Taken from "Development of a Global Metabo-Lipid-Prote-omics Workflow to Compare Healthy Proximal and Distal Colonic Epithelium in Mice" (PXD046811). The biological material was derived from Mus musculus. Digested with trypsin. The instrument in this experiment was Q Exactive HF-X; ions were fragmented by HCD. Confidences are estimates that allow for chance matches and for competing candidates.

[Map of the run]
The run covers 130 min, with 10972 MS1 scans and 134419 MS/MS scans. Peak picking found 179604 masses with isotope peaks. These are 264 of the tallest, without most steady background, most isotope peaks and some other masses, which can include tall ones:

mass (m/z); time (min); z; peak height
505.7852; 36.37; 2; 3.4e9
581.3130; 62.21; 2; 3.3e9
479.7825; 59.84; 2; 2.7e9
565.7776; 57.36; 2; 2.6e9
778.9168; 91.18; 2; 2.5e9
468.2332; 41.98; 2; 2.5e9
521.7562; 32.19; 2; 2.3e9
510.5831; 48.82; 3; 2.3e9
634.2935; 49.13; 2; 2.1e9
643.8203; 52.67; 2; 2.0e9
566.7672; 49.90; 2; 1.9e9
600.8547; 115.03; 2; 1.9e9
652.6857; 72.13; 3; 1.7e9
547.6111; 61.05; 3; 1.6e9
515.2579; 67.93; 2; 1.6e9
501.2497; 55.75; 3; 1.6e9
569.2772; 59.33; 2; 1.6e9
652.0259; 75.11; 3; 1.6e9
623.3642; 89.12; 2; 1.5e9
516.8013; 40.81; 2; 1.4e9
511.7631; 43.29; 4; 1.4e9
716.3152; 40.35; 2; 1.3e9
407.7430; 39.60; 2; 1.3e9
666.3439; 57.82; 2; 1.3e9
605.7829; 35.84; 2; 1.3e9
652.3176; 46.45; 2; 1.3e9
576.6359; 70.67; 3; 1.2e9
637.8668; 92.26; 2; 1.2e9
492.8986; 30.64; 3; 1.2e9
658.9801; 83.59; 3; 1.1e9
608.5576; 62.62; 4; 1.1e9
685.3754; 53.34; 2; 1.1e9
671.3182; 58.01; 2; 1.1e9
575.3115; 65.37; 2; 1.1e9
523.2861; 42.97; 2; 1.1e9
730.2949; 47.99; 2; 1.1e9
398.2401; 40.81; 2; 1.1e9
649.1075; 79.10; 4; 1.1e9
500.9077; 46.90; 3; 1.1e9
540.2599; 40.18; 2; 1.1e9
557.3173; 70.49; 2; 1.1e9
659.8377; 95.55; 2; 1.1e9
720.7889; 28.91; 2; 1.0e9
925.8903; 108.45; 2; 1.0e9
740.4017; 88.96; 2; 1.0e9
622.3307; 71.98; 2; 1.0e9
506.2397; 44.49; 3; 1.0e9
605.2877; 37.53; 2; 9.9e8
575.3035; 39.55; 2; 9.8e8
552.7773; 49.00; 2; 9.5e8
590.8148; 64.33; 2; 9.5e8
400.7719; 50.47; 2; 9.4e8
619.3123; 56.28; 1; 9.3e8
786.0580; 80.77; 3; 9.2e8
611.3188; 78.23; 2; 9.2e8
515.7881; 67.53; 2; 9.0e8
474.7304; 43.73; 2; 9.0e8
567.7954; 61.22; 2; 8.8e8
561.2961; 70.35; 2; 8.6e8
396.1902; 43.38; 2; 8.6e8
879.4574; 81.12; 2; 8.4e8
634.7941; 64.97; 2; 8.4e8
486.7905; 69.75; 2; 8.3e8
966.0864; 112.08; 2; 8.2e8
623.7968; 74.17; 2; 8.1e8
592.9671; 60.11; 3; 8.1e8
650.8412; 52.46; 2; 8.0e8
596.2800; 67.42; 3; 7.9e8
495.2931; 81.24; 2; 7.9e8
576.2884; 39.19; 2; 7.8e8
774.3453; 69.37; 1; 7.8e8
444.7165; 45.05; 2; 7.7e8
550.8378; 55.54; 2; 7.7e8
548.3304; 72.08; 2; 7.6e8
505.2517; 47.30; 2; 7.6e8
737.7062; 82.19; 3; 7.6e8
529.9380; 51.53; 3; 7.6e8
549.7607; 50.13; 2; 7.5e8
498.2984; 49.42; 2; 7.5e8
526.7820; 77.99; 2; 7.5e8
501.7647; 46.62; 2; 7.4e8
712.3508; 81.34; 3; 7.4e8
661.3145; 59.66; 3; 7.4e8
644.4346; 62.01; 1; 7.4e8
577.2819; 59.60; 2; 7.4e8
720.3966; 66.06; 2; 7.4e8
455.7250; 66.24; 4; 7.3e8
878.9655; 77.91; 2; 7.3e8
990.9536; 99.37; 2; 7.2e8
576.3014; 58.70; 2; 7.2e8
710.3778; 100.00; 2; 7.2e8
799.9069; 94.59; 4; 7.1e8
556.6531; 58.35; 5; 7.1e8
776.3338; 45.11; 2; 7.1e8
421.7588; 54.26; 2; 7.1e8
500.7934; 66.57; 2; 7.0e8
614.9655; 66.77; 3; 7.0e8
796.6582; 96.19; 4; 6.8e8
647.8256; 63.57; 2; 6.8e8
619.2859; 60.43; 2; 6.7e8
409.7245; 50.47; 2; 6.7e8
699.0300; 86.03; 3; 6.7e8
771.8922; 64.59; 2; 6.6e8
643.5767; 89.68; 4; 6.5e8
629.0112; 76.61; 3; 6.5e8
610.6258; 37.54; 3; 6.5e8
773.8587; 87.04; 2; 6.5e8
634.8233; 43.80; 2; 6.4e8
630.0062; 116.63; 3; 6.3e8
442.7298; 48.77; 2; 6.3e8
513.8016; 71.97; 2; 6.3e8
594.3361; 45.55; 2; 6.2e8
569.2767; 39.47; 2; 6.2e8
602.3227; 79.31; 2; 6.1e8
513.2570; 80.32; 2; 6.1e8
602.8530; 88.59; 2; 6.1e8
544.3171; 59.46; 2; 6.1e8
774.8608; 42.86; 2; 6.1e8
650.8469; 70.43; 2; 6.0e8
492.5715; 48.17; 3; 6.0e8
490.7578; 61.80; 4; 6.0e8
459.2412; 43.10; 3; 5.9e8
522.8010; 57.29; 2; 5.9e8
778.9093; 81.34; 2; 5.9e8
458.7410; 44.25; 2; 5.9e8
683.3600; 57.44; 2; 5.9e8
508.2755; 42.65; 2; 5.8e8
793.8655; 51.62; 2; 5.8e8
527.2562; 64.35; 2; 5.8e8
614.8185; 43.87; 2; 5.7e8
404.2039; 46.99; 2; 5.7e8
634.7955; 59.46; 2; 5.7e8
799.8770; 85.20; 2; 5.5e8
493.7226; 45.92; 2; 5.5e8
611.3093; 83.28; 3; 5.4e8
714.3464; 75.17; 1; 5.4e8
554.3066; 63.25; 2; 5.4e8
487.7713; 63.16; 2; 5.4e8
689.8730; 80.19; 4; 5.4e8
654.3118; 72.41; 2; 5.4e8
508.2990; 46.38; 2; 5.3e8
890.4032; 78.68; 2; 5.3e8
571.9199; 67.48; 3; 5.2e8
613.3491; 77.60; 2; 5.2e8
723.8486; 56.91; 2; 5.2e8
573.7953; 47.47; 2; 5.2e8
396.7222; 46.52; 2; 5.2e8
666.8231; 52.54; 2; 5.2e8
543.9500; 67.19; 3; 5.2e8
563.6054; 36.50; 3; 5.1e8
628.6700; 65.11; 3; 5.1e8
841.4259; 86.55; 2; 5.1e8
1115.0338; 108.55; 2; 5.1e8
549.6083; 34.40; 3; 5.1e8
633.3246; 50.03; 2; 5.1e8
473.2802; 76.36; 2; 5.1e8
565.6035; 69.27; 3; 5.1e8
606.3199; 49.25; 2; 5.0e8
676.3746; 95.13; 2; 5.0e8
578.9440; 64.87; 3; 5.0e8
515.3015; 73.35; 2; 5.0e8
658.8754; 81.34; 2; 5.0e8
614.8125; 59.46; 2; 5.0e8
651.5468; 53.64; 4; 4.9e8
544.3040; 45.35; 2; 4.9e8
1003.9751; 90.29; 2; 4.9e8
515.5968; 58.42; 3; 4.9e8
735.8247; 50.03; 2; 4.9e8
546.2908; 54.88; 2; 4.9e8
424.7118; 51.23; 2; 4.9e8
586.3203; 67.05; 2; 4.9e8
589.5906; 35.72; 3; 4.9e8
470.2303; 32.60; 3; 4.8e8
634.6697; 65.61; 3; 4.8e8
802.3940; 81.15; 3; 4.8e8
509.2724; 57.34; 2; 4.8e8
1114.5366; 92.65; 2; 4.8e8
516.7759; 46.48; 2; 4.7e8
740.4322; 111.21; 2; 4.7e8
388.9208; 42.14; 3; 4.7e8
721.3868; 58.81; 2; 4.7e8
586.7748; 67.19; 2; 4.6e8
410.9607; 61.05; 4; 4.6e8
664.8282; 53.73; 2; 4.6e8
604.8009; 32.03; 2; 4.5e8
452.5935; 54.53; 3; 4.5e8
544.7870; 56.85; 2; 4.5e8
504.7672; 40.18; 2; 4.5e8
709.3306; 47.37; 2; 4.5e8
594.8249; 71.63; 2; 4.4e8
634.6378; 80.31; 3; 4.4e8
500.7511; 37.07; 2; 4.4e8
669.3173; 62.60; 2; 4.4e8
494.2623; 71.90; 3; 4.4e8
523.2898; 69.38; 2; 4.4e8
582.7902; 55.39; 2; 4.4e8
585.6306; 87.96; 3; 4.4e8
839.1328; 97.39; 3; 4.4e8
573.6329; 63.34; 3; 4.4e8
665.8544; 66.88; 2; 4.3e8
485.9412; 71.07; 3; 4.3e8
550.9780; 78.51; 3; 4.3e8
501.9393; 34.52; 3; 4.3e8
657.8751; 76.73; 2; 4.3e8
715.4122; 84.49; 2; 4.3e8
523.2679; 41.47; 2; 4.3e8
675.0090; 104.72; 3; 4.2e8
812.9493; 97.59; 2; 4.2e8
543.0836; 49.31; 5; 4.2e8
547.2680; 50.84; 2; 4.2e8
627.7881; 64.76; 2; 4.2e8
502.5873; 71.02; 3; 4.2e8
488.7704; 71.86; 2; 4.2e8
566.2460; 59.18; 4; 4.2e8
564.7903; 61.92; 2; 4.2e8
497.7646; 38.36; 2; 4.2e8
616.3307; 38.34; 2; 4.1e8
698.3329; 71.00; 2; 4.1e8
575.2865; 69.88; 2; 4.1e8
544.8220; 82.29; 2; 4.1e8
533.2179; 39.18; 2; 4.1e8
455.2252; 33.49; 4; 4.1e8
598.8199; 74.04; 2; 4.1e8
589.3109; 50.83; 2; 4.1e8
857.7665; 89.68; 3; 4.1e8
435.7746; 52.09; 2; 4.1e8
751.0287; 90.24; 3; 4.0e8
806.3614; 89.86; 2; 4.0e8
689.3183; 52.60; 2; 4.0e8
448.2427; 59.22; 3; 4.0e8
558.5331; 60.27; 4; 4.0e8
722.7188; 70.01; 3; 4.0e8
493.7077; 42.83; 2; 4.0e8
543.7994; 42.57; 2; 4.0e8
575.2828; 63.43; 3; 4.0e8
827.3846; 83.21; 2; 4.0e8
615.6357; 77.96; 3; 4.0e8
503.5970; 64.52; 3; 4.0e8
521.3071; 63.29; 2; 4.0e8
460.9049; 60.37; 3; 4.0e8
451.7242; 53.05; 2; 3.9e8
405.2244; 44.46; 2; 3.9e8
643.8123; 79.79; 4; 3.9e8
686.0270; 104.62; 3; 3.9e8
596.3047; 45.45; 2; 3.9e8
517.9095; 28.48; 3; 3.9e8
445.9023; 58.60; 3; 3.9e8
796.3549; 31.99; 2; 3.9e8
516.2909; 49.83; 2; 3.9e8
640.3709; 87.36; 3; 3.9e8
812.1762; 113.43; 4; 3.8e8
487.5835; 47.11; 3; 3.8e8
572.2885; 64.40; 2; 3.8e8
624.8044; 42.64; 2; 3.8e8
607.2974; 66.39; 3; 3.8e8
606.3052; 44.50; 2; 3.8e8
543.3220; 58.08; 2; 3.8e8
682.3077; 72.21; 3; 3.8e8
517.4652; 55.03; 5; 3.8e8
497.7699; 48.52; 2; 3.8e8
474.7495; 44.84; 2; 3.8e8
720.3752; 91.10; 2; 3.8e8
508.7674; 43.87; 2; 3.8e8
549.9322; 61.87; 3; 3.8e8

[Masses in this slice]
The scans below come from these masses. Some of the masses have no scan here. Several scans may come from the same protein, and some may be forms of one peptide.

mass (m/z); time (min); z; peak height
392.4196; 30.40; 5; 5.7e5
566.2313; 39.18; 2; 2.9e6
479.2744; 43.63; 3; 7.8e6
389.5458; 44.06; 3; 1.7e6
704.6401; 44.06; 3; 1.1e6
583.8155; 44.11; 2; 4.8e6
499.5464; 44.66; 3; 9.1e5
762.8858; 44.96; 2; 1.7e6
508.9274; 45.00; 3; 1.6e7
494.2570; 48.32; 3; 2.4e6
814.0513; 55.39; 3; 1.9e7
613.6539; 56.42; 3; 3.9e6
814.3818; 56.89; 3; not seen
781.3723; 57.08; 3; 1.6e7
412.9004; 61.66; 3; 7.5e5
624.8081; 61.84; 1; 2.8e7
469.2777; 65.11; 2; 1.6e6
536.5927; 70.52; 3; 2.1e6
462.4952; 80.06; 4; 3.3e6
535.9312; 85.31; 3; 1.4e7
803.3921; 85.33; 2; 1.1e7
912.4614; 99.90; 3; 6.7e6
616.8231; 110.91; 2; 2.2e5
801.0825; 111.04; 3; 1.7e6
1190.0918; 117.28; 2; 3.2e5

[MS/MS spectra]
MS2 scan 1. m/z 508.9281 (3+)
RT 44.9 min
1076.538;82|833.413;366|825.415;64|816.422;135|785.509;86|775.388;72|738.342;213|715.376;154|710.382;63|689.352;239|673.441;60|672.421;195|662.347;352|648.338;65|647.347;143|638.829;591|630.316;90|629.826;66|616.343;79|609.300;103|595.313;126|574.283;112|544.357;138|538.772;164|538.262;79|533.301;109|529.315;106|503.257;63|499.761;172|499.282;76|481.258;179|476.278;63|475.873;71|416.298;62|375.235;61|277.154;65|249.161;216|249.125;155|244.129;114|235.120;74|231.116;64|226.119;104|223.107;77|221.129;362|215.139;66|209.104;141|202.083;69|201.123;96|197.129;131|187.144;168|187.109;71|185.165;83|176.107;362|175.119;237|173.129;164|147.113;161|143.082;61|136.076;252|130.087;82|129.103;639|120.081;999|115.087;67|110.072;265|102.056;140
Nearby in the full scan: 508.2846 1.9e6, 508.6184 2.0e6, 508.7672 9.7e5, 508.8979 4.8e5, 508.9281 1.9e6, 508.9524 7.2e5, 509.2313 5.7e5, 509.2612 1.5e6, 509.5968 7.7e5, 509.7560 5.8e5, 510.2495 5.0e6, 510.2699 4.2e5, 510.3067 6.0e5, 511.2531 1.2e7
Sequences that fit:
1. FTSLDKGENGTLSR - confident, 99%
Assigned peaks:
102.056 imm E
120.081 imm F
173.129 int. SL-CO
175.119 y1
187.144 int. TL-CO
197.129 int. TL-H2O
201.123 int. SL
215.139 int. TL
221.129 a2
231.116 b2-H2O
244.129 int. DK
249.125 b2
375.235 y3
476.278 y4
481.258 y9++
503.257 parent-NH3+++
533.301 y5
538.772 y10++
595.313 y11++
629.826 y12-H2O++
630.316 y6-NH3
638.829 y12++
647.347 y6
689.352 y13++
833.413 y8
1076.538 y10

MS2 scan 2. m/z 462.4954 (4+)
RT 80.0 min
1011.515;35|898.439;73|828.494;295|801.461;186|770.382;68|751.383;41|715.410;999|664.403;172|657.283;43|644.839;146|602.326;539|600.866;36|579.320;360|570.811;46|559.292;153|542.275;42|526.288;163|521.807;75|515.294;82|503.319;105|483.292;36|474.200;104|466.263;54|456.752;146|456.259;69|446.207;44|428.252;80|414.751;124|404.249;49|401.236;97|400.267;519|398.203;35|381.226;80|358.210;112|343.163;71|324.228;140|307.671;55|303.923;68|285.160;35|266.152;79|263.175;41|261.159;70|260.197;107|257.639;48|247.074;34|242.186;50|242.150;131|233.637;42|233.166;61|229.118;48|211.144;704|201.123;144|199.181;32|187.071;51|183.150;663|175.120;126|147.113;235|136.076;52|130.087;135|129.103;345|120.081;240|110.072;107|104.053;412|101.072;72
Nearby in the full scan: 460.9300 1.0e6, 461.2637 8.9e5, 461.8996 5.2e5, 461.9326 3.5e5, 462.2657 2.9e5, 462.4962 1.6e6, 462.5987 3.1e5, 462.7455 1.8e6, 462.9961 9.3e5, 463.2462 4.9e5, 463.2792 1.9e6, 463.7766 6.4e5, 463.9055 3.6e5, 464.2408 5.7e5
Sequences that fit:
1. LKGEMMDLQHGSLFLK - confident, 99%
Assigned peaks:
101.072 imm Q
104.053 imm M
110.072 imm H
120.081 imm F
129.103 y1-H2O
130.087 y1-NH3
147.113 y1
242.186 b2
260.197 y2
401.236 y7++
428.252 b4
446.207 int. KGEM
456.259 y8-H2O++
456.752 y8-NH3++
503.319 y4-NH3
521.807 y9++
559.292 b5
570.811 y10-NH3++
579.320 y10++
644.839 y11++
664.403 y6
801.461 y7

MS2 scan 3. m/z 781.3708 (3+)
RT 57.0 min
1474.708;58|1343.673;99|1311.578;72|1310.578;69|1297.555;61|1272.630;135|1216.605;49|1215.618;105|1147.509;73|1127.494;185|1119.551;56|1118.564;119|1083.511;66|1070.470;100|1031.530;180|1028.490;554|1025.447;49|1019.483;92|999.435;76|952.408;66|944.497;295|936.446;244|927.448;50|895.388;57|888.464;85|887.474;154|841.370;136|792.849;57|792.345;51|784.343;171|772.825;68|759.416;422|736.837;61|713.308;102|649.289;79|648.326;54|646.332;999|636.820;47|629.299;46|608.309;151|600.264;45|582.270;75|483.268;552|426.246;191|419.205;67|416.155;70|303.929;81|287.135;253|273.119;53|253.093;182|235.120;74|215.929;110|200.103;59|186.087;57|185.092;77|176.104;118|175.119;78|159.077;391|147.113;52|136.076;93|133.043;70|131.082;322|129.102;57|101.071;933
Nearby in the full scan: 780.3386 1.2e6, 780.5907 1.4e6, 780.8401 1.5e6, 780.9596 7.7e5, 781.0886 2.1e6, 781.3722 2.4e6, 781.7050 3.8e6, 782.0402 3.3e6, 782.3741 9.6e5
Sequences that fit:
1. SAQPSPHYMAGPSSGQIYGPGPR - confident, 99%
Assigned peaks:
101.071 imm Q
131.082 a2
136.076 imm Y
159.077 b2
175.119 y1
185.092 int. PS
186.087 int. GQ
200.103 int. AQ
235.120 int. PH
273.119 int. SGQ
287.135 b3
419.205 int. PSPH
426.246 y4
483.268 y5
582.270 int. PSPHY
600.264 int. PHYMA
608.309 y12++
629.299 y6-NH3
636.820 y13++
646.332 y6
713.308 int. PSPHYM
759.416 y7
792.345 b16++
792.849 b16++ iso1
887.474 y8
927.448 y18-H2O++
936.446 y18++
944.497 y9
999.435 b9
1019.483 y20-H2O++
1028.490 y20++
1031.530 y10
1070.470 b10
1083.511 y21-H2O++
1118.564 y11
1127.494 b11
1215.618 y12
1272.630 y13
1311.578 b13
1343.673 y14
1474.708 y15

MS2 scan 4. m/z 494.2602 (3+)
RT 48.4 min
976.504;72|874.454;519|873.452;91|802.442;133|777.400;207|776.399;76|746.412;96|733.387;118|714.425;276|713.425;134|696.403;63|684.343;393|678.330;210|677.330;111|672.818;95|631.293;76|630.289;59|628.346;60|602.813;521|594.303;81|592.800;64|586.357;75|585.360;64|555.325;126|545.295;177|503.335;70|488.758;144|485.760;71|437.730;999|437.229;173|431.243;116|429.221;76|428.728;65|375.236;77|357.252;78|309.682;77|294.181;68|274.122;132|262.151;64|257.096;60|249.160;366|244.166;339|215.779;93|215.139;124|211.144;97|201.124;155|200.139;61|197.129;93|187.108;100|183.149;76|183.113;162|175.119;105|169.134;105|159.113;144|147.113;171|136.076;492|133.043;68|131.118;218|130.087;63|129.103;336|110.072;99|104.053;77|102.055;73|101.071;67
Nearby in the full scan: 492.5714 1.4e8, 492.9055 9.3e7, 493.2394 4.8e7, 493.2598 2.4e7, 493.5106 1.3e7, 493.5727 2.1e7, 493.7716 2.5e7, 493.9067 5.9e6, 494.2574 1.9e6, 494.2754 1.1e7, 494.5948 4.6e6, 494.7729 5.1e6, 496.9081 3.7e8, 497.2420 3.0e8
Sequences that fit:
1. LYDLDKDDKISR - confident, 99%
Assigned peaks:
136.076 imm Y
175.119 y1
249.160 a2
262.151 y2
309.682 y5++
375.236 y3
431.243 y7++
488.758 y8++
503.335 y4
545.295 y9++
594.303 y10-NH3++
602.813 y10++
684.343 y11++
733.387 y6
976.504 y8

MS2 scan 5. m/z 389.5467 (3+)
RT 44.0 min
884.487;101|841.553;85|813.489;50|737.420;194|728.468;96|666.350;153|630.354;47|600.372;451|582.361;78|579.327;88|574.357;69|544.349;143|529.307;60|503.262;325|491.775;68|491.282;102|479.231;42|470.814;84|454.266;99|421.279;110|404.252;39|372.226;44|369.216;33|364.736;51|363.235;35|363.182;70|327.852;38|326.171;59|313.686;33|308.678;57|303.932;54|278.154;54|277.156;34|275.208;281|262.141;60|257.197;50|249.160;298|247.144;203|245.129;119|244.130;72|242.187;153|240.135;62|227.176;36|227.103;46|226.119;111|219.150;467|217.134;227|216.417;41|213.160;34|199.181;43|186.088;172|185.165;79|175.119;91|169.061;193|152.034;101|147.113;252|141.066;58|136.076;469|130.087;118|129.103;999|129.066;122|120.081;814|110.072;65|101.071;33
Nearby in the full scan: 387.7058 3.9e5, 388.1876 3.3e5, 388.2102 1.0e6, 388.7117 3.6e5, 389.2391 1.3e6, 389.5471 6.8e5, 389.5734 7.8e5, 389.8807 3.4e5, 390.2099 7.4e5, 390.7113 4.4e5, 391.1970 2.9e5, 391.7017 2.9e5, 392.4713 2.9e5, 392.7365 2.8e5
Sequences that fit:
1. GQPFYAVEKK - confident, 99%
Assigned peaks:
101.071 imm Q
120.081 imm F
129.103 y1-H2O
130.087 y1-NH3
136.076 imm Y
147.113 y1
169.061 b2-NH3
186.088 b2
257.197 y2-H2O
275.208 y2
327.852 y8+++
369.216 y6++
404.252 y3
479.231 int. PFYA
574.357 y5
737.420 y6
884.487 y7

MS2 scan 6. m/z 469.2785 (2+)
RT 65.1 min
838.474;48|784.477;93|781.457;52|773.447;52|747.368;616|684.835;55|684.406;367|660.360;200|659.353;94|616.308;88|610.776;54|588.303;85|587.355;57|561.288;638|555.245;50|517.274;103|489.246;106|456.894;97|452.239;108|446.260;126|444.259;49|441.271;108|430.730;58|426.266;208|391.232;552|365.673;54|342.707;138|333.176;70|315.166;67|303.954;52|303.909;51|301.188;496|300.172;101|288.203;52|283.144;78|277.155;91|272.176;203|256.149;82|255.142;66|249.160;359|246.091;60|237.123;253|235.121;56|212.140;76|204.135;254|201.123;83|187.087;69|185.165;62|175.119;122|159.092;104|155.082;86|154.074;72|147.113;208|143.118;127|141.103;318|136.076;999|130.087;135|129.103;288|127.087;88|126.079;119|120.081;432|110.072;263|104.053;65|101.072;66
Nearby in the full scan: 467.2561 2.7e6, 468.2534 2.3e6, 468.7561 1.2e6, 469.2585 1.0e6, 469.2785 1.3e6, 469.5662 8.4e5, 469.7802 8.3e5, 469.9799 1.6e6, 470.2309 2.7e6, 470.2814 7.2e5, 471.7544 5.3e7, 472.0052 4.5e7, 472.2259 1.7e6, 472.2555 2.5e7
Sequences that fit:
1. VGPPGLEIR - confident, 99%
Assigned peaks:
129.103 a2
175.119 y1
288.203 y2
342.707 y6++
391.232 y7++
587.355 y5
684.406 y6
781.457 y7
838.474 y8

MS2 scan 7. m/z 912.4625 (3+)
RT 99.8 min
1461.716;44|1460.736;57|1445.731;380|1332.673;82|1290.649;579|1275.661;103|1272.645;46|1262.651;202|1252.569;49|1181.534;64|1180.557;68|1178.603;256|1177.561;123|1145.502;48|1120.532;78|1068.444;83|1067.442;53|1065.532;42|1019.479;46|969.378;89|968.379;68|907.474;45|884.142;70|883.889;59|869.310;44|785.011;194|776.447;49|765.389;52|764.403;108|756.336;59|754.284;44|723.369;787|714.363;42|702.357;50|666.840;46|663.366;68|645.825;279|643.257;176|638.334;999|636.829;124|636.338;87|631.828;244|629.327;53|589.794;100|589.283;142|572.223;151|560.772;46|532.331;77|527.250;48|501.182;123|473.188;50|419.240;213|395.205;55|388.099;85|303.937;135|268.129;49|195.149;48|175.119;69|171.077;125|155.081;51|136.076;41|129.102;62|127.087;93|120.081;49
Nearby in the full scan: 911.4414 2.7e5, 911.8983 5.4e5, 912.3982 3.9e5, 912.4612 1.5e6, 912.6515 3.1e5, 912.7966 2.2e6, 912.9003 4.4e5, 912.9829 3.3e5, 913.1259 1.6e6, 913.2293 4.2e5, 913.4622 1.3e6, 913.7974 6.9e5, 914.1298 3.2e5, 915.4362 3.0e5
Sequences that fit:
1. GPP[Oxidation]GRP[Oxidation]GLP[Oxidation]GADGLP[Oxidation]GPP[Oxidation]GTMLMLPFR - tentative, 50%
2. GP[Oxidation]PGRP[Oxidation]GLP[Oxidation]GADGLP[Oxidation]GPP[Oxidation]GTMLMLPFR - doubtful, 10%
3. GP[Oxidation]P[Oxidation]GRPGLP[Oxidation]GADGLP[Oxidation]GPP[Oxidation]GTMLMLPFR - doubtful, 5%
The peaks do not settle the modification site.
Assigned peaks for the first candidate:
120.081 imm F
127.087 a2
155.081 b2
171.077 int. P[Oxidation]G
175.119 y1
268.129 b3
419.240 y3
527.250 int. P[Oxidation]GADGL
532.331 y4
560.772 b12++
589.283 b13++
629.327 y11-H2O++
636.829 b14-H2O++
638.334 y11++
645.825 b14++
663.366 y5
666.840 y12++
702.357 b15++
714.363 y13-H2O++
723.369 y13++
764.403 b8
776.447 y6
1120.532 b12
1177.561 b13
1178.603 y10
1262.651 a14
1272.645 b14-H2O
1275.661 y11
1290.649 b14
1332.673 y12
1445.731 y13

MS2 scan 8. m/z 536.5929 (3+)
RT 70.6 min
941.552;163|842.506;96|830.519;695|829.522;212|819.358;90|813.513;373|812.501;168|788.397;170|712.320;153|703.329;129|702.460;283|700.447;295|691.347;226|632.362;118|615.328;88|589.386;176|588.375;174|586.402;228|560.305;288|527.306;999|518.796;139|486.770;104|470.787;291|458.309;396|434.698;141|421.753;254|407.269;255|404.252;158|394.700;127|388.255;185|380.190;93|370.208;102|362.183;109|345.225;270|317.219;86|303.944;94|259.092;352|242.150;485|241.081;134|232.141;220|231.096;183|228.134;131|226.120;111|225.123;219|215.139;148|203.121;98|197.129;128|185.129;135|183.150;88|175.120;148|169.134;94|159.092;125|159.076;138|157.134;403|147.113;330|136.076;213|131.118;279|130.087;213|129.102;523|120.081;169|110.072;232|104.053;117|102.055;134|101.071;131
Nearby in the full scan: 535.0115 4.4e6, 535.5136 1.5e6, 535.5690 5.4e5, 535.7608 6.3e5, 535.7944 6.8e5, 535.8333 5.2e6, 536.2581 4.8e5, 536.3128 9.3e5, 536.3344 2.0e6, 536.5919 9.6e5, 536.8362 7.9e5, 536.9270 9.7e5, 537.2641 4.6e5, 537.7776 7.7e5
Sequences that fit:
1. ALEEMESKDWLEK - tentative, 60%
Assigned peaks:
102.055 imm E
104.053 imm M
129.102 y1-H2O
130.087 y1-NH3
147.113 y1
157.134 a2
159.092 imm W
185.129 b2
703.329 y11-H2O++
712.320 y11++

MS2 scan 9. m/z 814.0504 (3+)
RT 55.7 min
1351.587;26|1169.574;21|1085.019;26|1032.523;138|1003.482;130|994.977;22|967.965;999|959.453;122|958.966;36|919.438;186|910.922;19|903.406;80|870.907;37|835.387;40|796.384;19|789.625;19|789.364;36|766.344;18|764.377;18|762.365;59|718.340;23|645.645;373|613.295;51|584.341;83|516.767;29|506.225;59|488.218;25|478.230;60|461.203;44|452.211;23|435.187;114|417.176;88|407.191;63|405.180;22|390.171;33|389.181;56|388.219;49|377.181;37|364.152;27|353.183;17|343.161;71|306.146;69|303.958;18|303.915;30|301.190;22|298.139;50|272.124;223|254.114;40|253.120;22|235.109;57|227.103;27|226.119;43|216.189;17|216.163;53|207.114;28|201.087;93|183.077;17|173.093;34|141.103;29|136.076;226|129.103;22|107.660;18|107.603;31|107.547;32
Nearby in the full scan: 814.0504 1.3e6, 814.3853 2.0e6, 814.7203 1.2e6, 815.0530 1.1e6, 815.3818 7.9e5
Sequences that fit:
1. EAAYAPPASGNQNHPGMYPVSGPK - confident, 99%
Assigned peaks:
129.103 y1-H2O
136.076 imm Y
173.093 a2
183.077 b2-H2O
201.087 b2
207.114 int. AY-CO
235.109 int. AY
254.114 b3-H2O
272.124 b3
301.190 y3
306.146 int. AAY
353.183 int. PPAS
377.181 int. AAYA
388.219 y4
407.191 a4
417.176 b4-H2O
435.187 b4
478.230 a5
488.218 b5-H2O
506.225 b5
516.767 y10++
584.341 y6
835.387 y16++
870.907 y17++
910.922 y18-NH3++
919.438 y18++
958.966 y19-H2O++
959.453 y19-NH3++
967.965 y19++
994.977 y20-NH3++
1003.482 y20++
1032.523 y10
1085.019 y21++
1169.574 y11

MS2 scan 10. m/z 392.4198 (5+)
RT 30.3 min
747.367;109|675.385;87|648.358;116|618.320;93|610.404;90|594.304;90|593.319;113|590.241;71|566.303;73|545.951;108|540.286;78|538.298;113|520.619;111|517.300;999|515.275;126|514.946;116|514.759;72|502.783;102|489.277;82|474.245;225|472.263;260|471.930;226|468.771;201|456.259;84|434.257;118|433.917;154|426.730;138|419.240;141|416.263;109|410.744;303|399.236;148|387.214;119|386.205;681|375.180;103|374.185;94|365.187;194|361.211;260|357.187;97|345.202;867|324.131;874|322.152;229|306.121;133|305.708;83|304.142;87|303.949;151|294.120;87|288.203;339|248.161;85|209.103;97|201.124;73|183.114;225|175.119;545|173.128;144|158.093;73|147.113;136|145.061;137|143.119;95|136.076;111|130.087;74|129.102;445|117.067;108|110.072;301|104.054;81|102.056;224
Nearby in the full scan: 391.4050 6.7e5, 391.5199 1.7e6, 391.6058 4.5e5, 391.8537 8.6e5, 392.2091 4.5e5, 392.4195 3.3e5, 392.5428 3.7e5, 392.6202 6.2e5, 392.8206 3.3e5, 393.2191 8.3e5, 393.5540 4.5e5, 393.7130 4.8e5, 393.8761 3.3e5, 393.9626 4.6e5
Sequences that fit:
1. RAEVHKVPRPENEQLR - confident, 99%
Assigned peaks:
102.056 imm E
110.072 imm H
158.093 y1-NH3
175.119 y1
288.203 y2
357.187 b3
361.211 b6++
399.236 y3-NH3
410.744 b7++
416.263 y3
433.917 b11+++
456.259 b4
471.930 b12+++
472.263 b12+++ iso1
514.946 b13+++
593.319 b5
594.304 int. PRPEN

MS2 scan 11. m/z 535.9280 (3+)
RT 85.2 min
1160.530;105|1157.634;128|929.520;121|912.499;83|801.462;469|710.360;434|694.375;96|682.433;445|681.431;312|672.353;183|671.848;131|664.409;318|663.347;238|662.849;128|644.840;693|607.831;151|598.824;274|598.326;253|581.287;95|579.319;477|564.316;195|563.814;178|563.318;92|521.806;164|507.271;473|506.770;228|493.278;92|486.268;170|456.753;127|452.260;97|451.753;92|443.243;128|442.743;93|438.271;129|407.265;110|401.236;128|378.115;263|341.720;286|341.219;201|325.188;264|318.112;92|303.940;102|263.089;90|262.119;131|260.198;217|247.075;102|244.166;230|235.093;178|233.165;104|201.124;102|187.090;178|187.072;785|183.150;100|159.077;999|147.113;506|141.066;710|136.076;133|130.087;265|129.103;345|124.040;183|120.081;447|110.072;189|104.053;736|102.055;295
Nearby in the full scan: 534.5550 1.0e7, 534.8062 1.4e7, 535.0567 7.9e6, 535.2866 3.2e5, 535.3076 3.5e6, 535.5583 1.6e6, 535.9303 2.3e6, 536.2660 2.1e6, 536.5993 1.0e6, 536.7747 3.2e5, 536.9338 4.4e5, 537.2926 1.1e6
Relative to scan 2, this peptide measures about 241.19 Da lighter. Recurring here: that scan's y1, y2, y6, y7, y7++, y9++, y10++ and y11++.
Sequences that fit:
1. GEMMDLQHGSLFLK - fairly confident, 90%
Assigned peaks:
102.055 imm E
104.053 imm M
110.072 imm H
120.081 imm F
129.103 y1-H2O
130.087 y1-NH3
147.113 y1
159.077 a2
187.072 b2
201.124 int. SL
235.093 int. MM-CO
247.075 int. MD
260.198 y2
263.089 int. MM
318.112 b3
378.115 int. MMD
401.236 y7++
407.265 y3
456.753 y8-NH3++
521.806 y9++
579.319 y10++
644.840 y11++
664.409 y6
710.360 y12++
801.462 y7
912.499 y8-NH3
929.520 y8
1157.634 y10

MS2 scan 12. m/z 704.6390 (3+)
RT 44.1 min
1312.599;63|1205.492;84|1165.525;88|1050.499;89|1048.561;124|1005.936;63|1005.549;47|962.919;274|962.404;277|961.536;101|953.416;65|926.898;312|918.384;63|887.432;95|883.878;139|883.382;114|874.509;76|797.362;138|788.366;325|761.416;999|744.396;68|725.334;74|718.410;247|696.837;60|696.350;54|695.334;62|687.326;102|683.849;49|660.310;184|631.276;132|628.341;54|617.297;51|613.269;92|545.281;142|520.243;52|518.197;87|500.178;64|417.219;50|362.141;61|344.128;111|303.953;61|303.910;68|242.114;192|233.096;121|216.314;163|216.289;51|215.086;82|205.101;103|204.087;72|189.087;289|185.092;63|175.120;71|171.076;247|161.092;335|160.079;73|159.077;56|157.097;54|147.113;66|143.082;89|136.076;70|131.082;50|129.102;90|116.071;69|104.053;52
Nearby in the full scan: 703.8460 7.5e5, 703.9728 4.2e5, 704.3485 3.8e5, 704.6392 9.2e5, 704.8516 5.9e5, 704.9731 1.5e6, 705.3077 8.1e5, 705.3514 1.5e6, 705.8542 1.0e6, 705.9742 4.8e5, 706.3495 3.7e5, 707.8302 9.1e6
Sequences that fit:
1. TSASGDGSHFDYVQDQNQR - confident, 99%
Assigned peaks:
131.082 int. SA-CO
136.076 imm Y
159.077 int. SA
161.092 a2
171.076 b2-H2O
175.120 y1
189.087 b2
242.114 b3-H2O
417.219 y3
545.281 y4
660.310 y5
725.334 y11++
788.366 y6
797.362 y13++
883.382 y15++
883.878 y15++ iso1
887.432 y7
918.384 y16-NH3++
926.898 y16++
953.416 y17-H2O++
962.404 y17++
1005.936 y18++
1050.499 y8
1165.525 y9
1312.599 y10

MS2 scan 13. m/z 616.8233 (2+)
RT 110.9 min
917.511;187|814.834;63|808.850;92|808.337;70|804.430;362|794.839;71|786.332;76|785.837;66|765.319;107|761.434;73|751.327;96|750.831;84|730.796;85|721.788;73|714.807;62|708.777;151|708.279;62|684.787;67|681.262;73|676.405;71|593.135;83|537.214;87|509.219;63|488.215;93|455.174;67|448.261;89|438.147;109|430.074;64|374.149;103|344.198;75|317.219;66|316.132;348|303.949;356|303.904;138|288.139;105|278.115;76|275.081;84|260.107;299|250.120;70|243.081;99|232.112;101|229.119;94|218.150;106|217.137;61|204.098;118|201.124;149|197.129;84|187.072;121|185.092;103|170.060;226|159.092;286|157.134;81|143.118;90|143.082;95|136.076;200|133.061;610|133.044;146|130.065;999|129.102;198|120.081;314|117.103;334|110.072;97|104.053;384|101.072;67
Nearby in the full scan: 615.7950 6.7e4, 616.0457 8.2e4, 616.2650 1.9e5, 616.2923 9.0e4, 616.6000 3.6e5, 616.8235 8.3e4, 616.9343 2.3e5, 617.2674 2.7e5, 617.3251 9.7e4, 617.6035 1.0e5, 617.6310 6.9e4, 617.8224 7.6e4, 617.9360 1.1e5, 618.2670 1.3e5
Sequences that fit:
1. [Acetyl]-AAMLGDAIMVAK - confident, 99%
Assigned peaks:
104.053 imm M
129.102 y1-H2O
185.092 b2
201.124 y2-NH3
218.150 y2
288.139 a3
316.132 b3
317.219 y3
448.261 y4
804.430 y8
917.511 y9

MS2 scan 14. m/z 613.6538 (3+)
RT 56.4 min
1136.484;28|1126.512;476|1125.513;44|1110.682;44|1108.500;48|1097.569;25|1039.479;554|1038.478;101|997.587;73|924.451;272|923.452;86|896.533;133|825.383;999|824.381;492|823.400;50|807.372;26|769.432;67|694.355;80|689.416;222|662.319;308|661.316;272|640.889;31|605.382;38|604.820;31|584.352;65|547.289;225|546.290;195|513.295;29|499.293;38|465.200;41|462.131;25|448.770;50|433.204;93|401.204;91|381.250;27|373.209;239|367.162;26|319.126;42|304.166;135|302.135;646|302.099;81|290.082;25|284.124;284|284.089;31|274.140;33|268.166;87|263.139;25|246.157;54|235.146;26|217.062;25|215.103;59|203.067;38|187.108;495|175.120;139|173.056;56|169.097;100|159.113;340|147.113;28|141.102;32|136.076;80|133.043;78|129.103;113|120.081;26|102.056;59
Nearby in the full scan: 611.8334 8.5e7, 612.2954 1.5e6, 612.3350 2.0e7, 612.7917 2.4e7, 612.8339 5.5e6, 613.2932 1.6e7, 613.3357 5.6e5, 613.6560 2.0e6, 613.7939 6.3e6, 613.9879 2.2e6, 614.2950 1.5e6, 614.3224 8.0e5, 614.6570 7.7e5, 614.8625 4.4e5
Sequences that fit:
1. DGEC[Carbamidomethyl]PAVITPSKPLAQR - fairly confident, 90%
Assigned peaks:
102.056 imm E
133.043 imm C(cam)
173.056 b2
175.120 y1
284.089 b3-H2O
302.099 b3
448.770 y8++
462.131 b4
499.293 y9++
584.352 y5
640.889 y12++
689.416 y13++
769.432 y14++
896.533 y8
997.587 y9
Probably mixed in: VSDVYDIEER, charge 2, m/z 612.79; its peaks: b2 187.108, b3 302.135, b4 401.204, y3 433.204, y4 546.290, y5 661.316, y6 824.381, y7 923.452, y8 1038.478, y9 1125.513

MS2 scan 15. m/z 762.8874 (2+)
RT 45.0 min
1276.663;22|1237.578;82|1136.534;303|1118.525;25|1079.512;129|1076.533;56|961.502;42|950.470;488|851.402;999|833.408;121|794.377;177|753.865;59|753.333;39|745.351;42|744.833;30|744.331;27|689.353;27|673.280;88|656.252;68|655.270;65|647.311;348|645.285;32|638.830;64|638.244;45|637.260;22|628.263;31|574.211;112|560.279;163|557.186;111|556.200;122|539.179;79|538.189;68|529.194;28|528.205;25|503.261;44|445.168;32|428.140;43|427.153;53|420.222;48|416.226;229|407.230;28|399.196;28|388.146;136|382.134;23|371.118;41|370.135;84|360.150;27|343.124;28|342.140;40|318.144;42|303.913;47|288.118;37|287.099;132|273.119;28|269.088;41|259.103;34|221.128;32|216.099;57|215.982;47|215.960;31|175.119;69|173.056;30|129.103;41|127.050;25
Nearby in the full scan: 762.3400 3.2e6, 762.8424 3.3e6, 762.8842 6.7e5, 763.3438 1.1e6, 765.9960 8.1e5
The same neutral mass as scan 1, at another charge and at about the same time. The peaks in common include scan 1's y1, y8, y10, y12++ and y13++.
Sequences that fit:
1. FTSLDKGENGTLSR - fairly confident, 90%
Assigned peaks:
175.119 y1
221.128 a2
318.144 b3-H2O
638.830 y12++
689.353 y13++
833.408 y8
961.502 y9
1076.533 y10
1276.663 y12

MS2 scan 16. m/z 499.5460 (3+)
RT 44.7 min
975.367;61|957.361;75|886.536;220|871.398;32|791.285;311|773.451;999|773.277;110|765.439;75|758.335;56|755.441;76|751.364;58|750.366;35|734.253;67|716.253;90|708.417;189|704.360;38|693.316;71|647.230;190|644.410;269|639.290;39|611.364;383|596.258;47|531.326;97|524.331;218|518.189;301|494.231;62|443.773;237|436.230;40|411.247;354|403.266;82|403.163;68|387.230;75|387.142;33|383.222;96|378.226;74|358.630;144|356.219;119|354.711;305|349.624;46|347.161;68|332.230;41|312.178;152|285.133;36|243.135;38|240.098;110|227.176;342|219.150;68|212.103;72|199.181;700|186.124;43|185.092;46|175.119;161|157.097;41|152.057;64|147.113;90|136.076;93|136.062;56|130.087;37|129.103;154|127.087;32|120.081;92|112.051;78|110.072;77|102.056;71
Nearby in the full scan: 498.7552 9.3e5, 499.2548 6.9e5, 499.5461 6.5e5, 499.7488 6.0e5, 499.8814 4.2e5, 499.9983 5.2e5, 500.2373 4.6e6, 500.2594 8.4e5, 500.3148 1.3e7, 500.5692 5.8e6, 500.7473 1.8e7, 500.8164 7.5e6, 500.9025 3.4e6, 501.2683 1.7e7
Sequences that fit:
1. HFTDSESPC[Carbamidomethyl]FNR - fairly confident, 90%
Assigned peaks:
102.056 imm E
110.072 imm H
120.081 imm F
175.119 y1
285.133 b2
347.161 y5++
436.230 y3
596.258 y4
693.316 y5

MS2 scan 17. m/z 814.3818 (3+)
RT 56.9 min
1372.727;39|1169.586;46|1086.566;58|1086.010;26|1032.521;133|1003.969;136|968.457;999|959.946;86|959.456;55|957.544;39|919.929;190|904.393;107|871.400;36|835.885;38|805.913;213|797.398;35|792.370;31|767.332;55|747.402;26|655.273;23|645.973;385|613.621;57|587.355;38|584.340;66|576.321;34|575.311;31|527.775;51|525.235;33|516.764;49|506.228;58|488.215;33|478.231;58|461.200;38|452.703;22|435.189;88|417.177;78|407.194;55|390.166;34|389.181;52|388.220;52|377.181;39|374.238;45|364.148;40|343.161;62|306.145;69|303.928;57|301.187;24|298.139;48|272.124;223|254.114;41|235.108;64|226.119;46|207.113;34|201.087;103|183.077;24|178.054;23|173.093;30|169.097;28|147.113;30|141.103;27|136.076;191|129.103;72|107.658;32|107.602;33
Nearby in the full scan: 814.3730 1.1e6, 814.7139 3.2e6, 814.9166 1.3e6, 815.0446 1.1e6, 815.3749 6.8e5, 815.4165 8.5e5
Sequences that fit:
1. EAAYAPPASGNQN[Deamidated]HPGMYPVSGPK - tentative, 45%
2. EAAYAPPASGN[Deamidated]QNHPGMYPVSGPK - tentative, 40%
3. EAAYAPPASGNQ[Deamidated]NHPGMYPVSGPK - doubtful, 5%
The peaks do not settle the modification site.
Assigned peaks for the first candidate:
129.103 y1-H2O
136.076 imm Y
141.103 int. AP-CO
147.113 y1
169.097 int. AP
173.093 a2
183.077 b2-H2O
201.087 b2
207.113 int. AY-CO
235.108 int. AY
254.114 b3-H2O
272.124 b3
301.187 y3
306.145 int. AAY
377.181 int. AAYA
388.220 y4
407.194 a4
417.177 b4-H2O
435.189 b4
478.231 a5
488.215 b5-H2O
506.228 b5
516.764 y10++
584.340 y6
747.402 y7
792.370 y15++
835.885 y16++
871.400 y17++
919.929 y18++
959.456 y19-H2O++
959.946 y19-NH3++
968.457 y19++
1003.969 y20++
1032.521 y10
1169.586 y11

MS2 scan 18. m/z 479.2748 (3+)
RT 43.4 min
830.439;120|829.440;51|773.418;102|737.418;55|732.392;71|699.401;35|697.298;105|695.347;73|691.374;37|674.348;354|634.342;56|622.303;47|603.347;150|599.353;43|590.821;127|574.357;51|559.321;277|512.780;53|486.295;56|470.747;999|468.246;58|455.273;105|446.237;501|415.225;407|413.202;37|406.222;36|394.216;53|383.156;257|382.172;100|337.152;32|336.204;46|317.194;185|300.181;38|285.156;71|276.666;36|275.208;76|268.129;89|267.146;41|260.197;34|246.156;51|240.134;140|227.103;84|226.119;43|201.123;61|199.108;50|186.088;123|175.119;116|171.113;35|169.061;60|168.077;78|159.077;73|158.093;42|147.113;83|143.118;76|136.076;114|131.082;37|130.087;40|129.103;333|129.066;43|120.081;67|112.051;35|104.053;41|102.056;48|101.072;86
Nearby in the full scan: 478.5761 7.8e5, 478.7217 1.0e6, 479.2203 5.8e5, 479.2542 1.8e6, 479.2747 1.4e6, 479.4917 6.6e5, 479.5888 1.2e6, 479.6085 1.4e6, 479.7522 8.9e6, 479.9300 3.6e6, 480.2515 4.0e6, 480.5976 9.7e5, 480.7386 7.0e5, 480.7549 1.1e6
Compared with scan 5, the neutral mass is about 269.18 Da heavier. Recurring here: scan 5's y1, y2, y5 and y6. Moved by the same mass: scan 5's b2 to 455.273 (b4 here).
Sequences that fit:
1. LRGQPFYAVEKK - fairly confident, 90%
Assigned peaks:
101.072 imm Q
102.056 imm E
120.081 imm F
129.103 y1-H2O
130.087 y1-NH3
136.076 imm Y
147.113 y1
275.208 y2
276.666 b5++
455.273 b4
486.295 y4-NH3
574.357 y5
699.401 b6
737.418 y6
Probably mixed in: QGVDIEAAR, charge 2, m/z 479.75; its peaks: y1 175.119, b2 186.088, y2 246.156, b3 285.156, y3 317.194, y4 446.237, y5 559.321, y6 674.348, y7 773.418, y8 830.439

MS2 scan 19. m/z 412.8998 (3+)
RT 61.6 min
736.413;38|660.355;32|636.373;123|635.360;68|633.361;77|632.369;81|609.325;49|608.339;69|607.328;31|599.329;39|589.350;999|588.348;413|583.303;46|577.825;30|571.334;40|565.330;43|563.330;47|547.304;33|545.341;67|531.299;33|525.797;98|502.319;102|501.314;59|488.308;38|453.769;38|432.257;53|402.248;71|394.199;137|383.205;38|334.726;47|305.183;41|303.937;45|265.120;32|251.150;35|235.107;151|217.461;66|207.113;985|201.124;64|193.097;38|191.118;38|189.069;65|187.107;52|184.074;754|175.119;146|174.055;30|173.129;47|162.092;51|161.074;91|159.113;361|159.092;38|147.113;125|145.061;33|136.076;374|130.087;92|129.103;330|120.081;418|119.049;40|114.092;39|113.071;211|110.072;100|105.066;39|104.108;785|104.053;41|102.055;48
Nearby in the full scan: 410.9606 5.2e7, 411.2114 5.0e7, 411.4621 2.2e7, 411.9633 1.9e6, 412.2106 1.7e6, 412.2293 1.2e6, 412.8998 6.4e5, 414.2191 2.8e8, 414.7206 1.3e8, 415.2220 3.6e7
Sequences that fit:
1. SVSDDKLVFVK - tentative, 60%
Assigned peaks:
120.081 imm F
129.103 y1-H2O
130.087 y1-NH3
147.113 y1
159.113 a2
187.107 b2
525.797 y9++

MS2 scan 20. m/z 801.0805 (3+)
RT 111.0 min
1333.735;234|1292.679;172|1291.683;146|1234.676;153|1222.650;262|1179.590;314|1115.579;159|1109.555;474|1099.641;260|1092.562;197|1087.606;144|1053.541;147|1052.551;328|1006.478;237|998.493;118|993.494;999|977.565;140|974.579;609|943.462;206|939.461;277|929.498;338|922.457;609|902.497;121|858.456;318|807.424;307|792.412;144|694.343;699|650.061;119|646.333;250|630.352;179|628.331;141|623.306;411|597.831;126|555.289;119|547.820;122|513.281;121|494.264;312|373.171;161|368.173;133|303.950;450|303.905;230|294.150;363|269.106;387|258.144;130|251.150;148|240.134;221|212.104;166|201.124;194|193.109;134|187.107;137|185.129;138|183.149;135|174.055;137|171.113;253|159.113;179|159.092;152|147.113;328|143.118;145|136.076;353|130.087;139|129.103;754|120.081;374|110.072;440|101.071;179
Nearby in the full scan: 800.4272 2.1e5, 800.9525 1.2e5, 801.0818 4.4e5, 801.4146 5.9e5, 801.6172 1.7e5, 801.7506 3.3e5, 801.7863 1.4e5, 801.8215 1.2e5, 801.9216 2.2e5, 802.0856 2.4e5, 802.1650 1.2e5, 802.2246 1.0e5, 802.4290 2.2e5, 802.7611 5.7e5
Sequences that fit:
1. LKGYTSW[Dioxidation]AIGLSVADLAESIM[Oxidation]K - leaning, 80%
Assigned peaks:
129.103 y1-H2O
130.087 y1-NH3
136.076 imm Y
143.118 int. IG-CO
147.113 y1
159.092 imm W
159.113 int. SV-CO
171.113 int. IG
185.129 int. AI
187.107 int. SV
201.124 int. LS
240.134 int. GLS-H2O
258.144 int. GLS
294.150 y2
373.171 int. SVAD
494.264 y4
555.289 b10++
623.306 y5
646.333 b12-H2O++
694.343 y6
807.424 y7
858.456 y8-CH4SO
922.457 y8
929.498 y9-CH4SO
939.461 b8
993.494 y9
1052.551 b9
1092.562 y10
1109.555 b10
1179.590 y11
1222.650 b11
1291.683 b12-H2O
1292.679 y12

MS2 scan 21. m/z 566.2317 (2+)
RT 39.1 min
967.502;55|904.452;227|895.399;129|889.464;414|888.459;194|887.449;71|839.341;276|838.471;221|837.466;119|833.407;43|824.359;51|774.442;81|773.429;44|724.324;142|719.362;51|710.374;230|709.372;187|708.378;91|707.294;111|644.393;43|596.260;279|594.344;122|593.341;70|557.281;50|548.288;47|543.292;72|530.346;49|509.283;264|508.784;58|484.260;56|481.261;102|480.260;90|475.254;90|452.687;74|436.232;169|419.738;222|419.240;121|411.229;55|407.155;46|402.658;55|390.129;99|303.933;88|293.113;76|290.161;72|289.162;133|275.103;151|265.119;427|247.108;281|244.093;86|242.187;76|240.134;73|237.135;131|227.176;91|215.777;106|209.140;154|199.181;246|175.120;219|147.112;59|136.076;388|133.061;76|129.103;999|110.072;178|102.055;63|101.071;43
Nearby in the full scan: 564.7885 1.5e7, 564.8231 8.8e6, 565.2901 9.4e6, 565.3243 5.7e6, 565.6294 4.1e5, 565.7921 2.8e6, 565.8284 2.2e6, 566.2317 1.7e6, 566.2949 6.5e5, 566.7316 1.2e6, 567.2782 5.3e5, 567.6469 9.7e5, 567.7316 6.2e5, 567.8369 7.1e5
Sequences that fit:
1. EYDQC[Carbamidomethyl]FNR - confident, 99%
Assigned peaks:
101.071 imm Q
102.055 a1
136.076 imm Y
175.120 y1
265.119 a2
275.103 b2-H2O
289.162 y2
293.113 b2
390.129 b3-H2O
407.155 int. YDQ
436.232 y3
596.260 y4
707.294 y5-NH3
724.324 y5
839.341 y6

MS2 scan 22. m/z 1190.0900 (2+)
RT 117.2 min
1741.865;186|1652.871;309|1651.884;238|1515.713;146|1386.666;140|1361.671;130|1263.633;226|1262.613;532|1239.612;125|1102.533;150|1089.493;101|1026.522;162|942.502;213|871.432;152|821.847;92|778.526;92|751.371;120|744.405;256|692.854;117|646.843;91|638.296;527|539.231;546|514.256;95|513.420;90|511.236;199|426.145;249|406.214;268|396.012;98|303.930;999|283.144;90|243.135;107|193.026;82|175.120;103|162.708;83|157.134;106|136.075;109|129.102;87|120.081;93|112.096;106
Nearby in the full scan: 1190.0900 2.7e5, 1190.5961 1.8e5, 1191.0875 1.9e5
Sequences that fit:
1. C[Carbamidomethyl]AN[Ammonia-loss]PLVLLEFHC[Carbamidomethyl]PTPQIC[Carbamidomethyl]VK - leaning, 70%
Assigned peaks:
120.081 imm F
129.102 y1-H2O
243.135 int. LE
406.214 y3
426.145 b4
511.236 a5
539.231 b5
638.296 b6
744.405 y6
751.371 b7
871.432 y14++
942.502 y8
1102.533 y9
1239.612 y10
1386.666 y11
1515.713 y12
1741.865 y14

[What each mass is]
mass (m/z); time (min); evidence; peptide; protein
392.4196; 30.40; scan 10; RAEVHKVPRPENEQLR; Lsm14a
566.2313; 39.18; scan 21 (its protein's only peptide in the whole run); EYDQC[Carbamidomethyl]FNR; Triap1 (rests on one peptide)
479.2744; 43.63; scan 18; LRGQPFYAVEKK; Lpp
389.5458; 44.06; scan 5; GQPFYAVEKK; Lpp
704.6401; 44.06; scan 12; TSASGDGSHFDYVQDQNQR; Epb41l4b
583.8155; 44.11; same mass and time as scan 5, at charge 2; GQPFYAVEKK; Lpp
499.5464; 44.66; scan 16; HFTDSESPC[Carbamidomethyl]FNR; Rnf14
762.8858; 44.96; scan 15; FTSLDKGENGTLSR; Chp1
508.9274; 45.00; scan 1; FTSLDKGENGTLSR; Chp1
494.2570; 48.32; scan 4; LYDLDKDDKISR; Chp1
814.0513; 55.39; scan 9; EAAYAPPASGNQNHPGMYPVSGPK; Lpp
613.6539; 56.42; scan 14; DGEC[Carbamidomethyl]PAVITPSKPLAQR; Slc44a2
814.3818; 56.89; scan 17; EAAYAPPASGNQN[Deamidated]HPGMYPVSGPK (site uncertain); Lpp
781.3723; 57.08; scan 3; SAQPSPHYMAGPSSGQIYGPGPR; Lpp
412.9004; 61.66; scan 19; SVSDDKLVFVK (uncertain); Ano6, if the peptide is right
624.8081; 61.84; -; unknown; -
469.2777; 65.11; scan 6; VGPPGLEIR; Ifngr1
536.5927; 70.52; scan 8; ALEEMESKDWLEK (uncertain); Rnf14, if the peptide is right
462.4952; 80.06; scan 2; LKGEMMDLQHGSLFLK; Ldha
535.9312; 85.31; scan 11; GEMMDLQHGSLFLK; Ldha
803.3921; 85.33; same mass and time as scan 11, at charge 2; GEMMDLQHGSLFLK; Ldha
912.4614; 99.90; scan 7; GPP[Oxidation]GRP[Oxidation]GLP[Oxidation]GADGLP[Oxidation]GPP[Oxidation]GTMLMLPFR (uncertain); Col5a1 (or a close relative), if the peptide is right
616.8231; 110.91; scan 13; [Acetyl]-AAMLGDAIMVAK; Coq8a
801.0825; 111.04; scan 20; LKGYTSW[Dioxidation]AIGLSVADLAESIM[Oxidation]K (uncertain); Ldha, if the peptide is right
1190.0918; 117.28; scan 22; C[Carbamidomethyl]AN[Ammonia-loss]PLVLLEFHC[Carbamidomethyl]PTPQIC[Carbamidomethyl]VK (uncertain); Slc44a2, if the peptide is right

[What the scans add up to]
- Scans 1, 4 and 15: 2 peptides of Calcineurin B homologous protein 1 (Chp1, P61022). These scans cover residues 35-48 and 121-132 of its 195 residues.
- Scans 2 and 11: 2 peptides of L-lactate dehydrogenase A chain (Ldha, P06151). These scans cover residues 58-73 of its 332 residues. Scan 20 may belong here too.
- Scans 3, 5, 9, 17 and 18: 4 peptides of Lipoma-preferred partner homolog (Lpp, Q8BFW7). These scans cover residues 228-250, 330-353 and 452-463 of its 613 residues.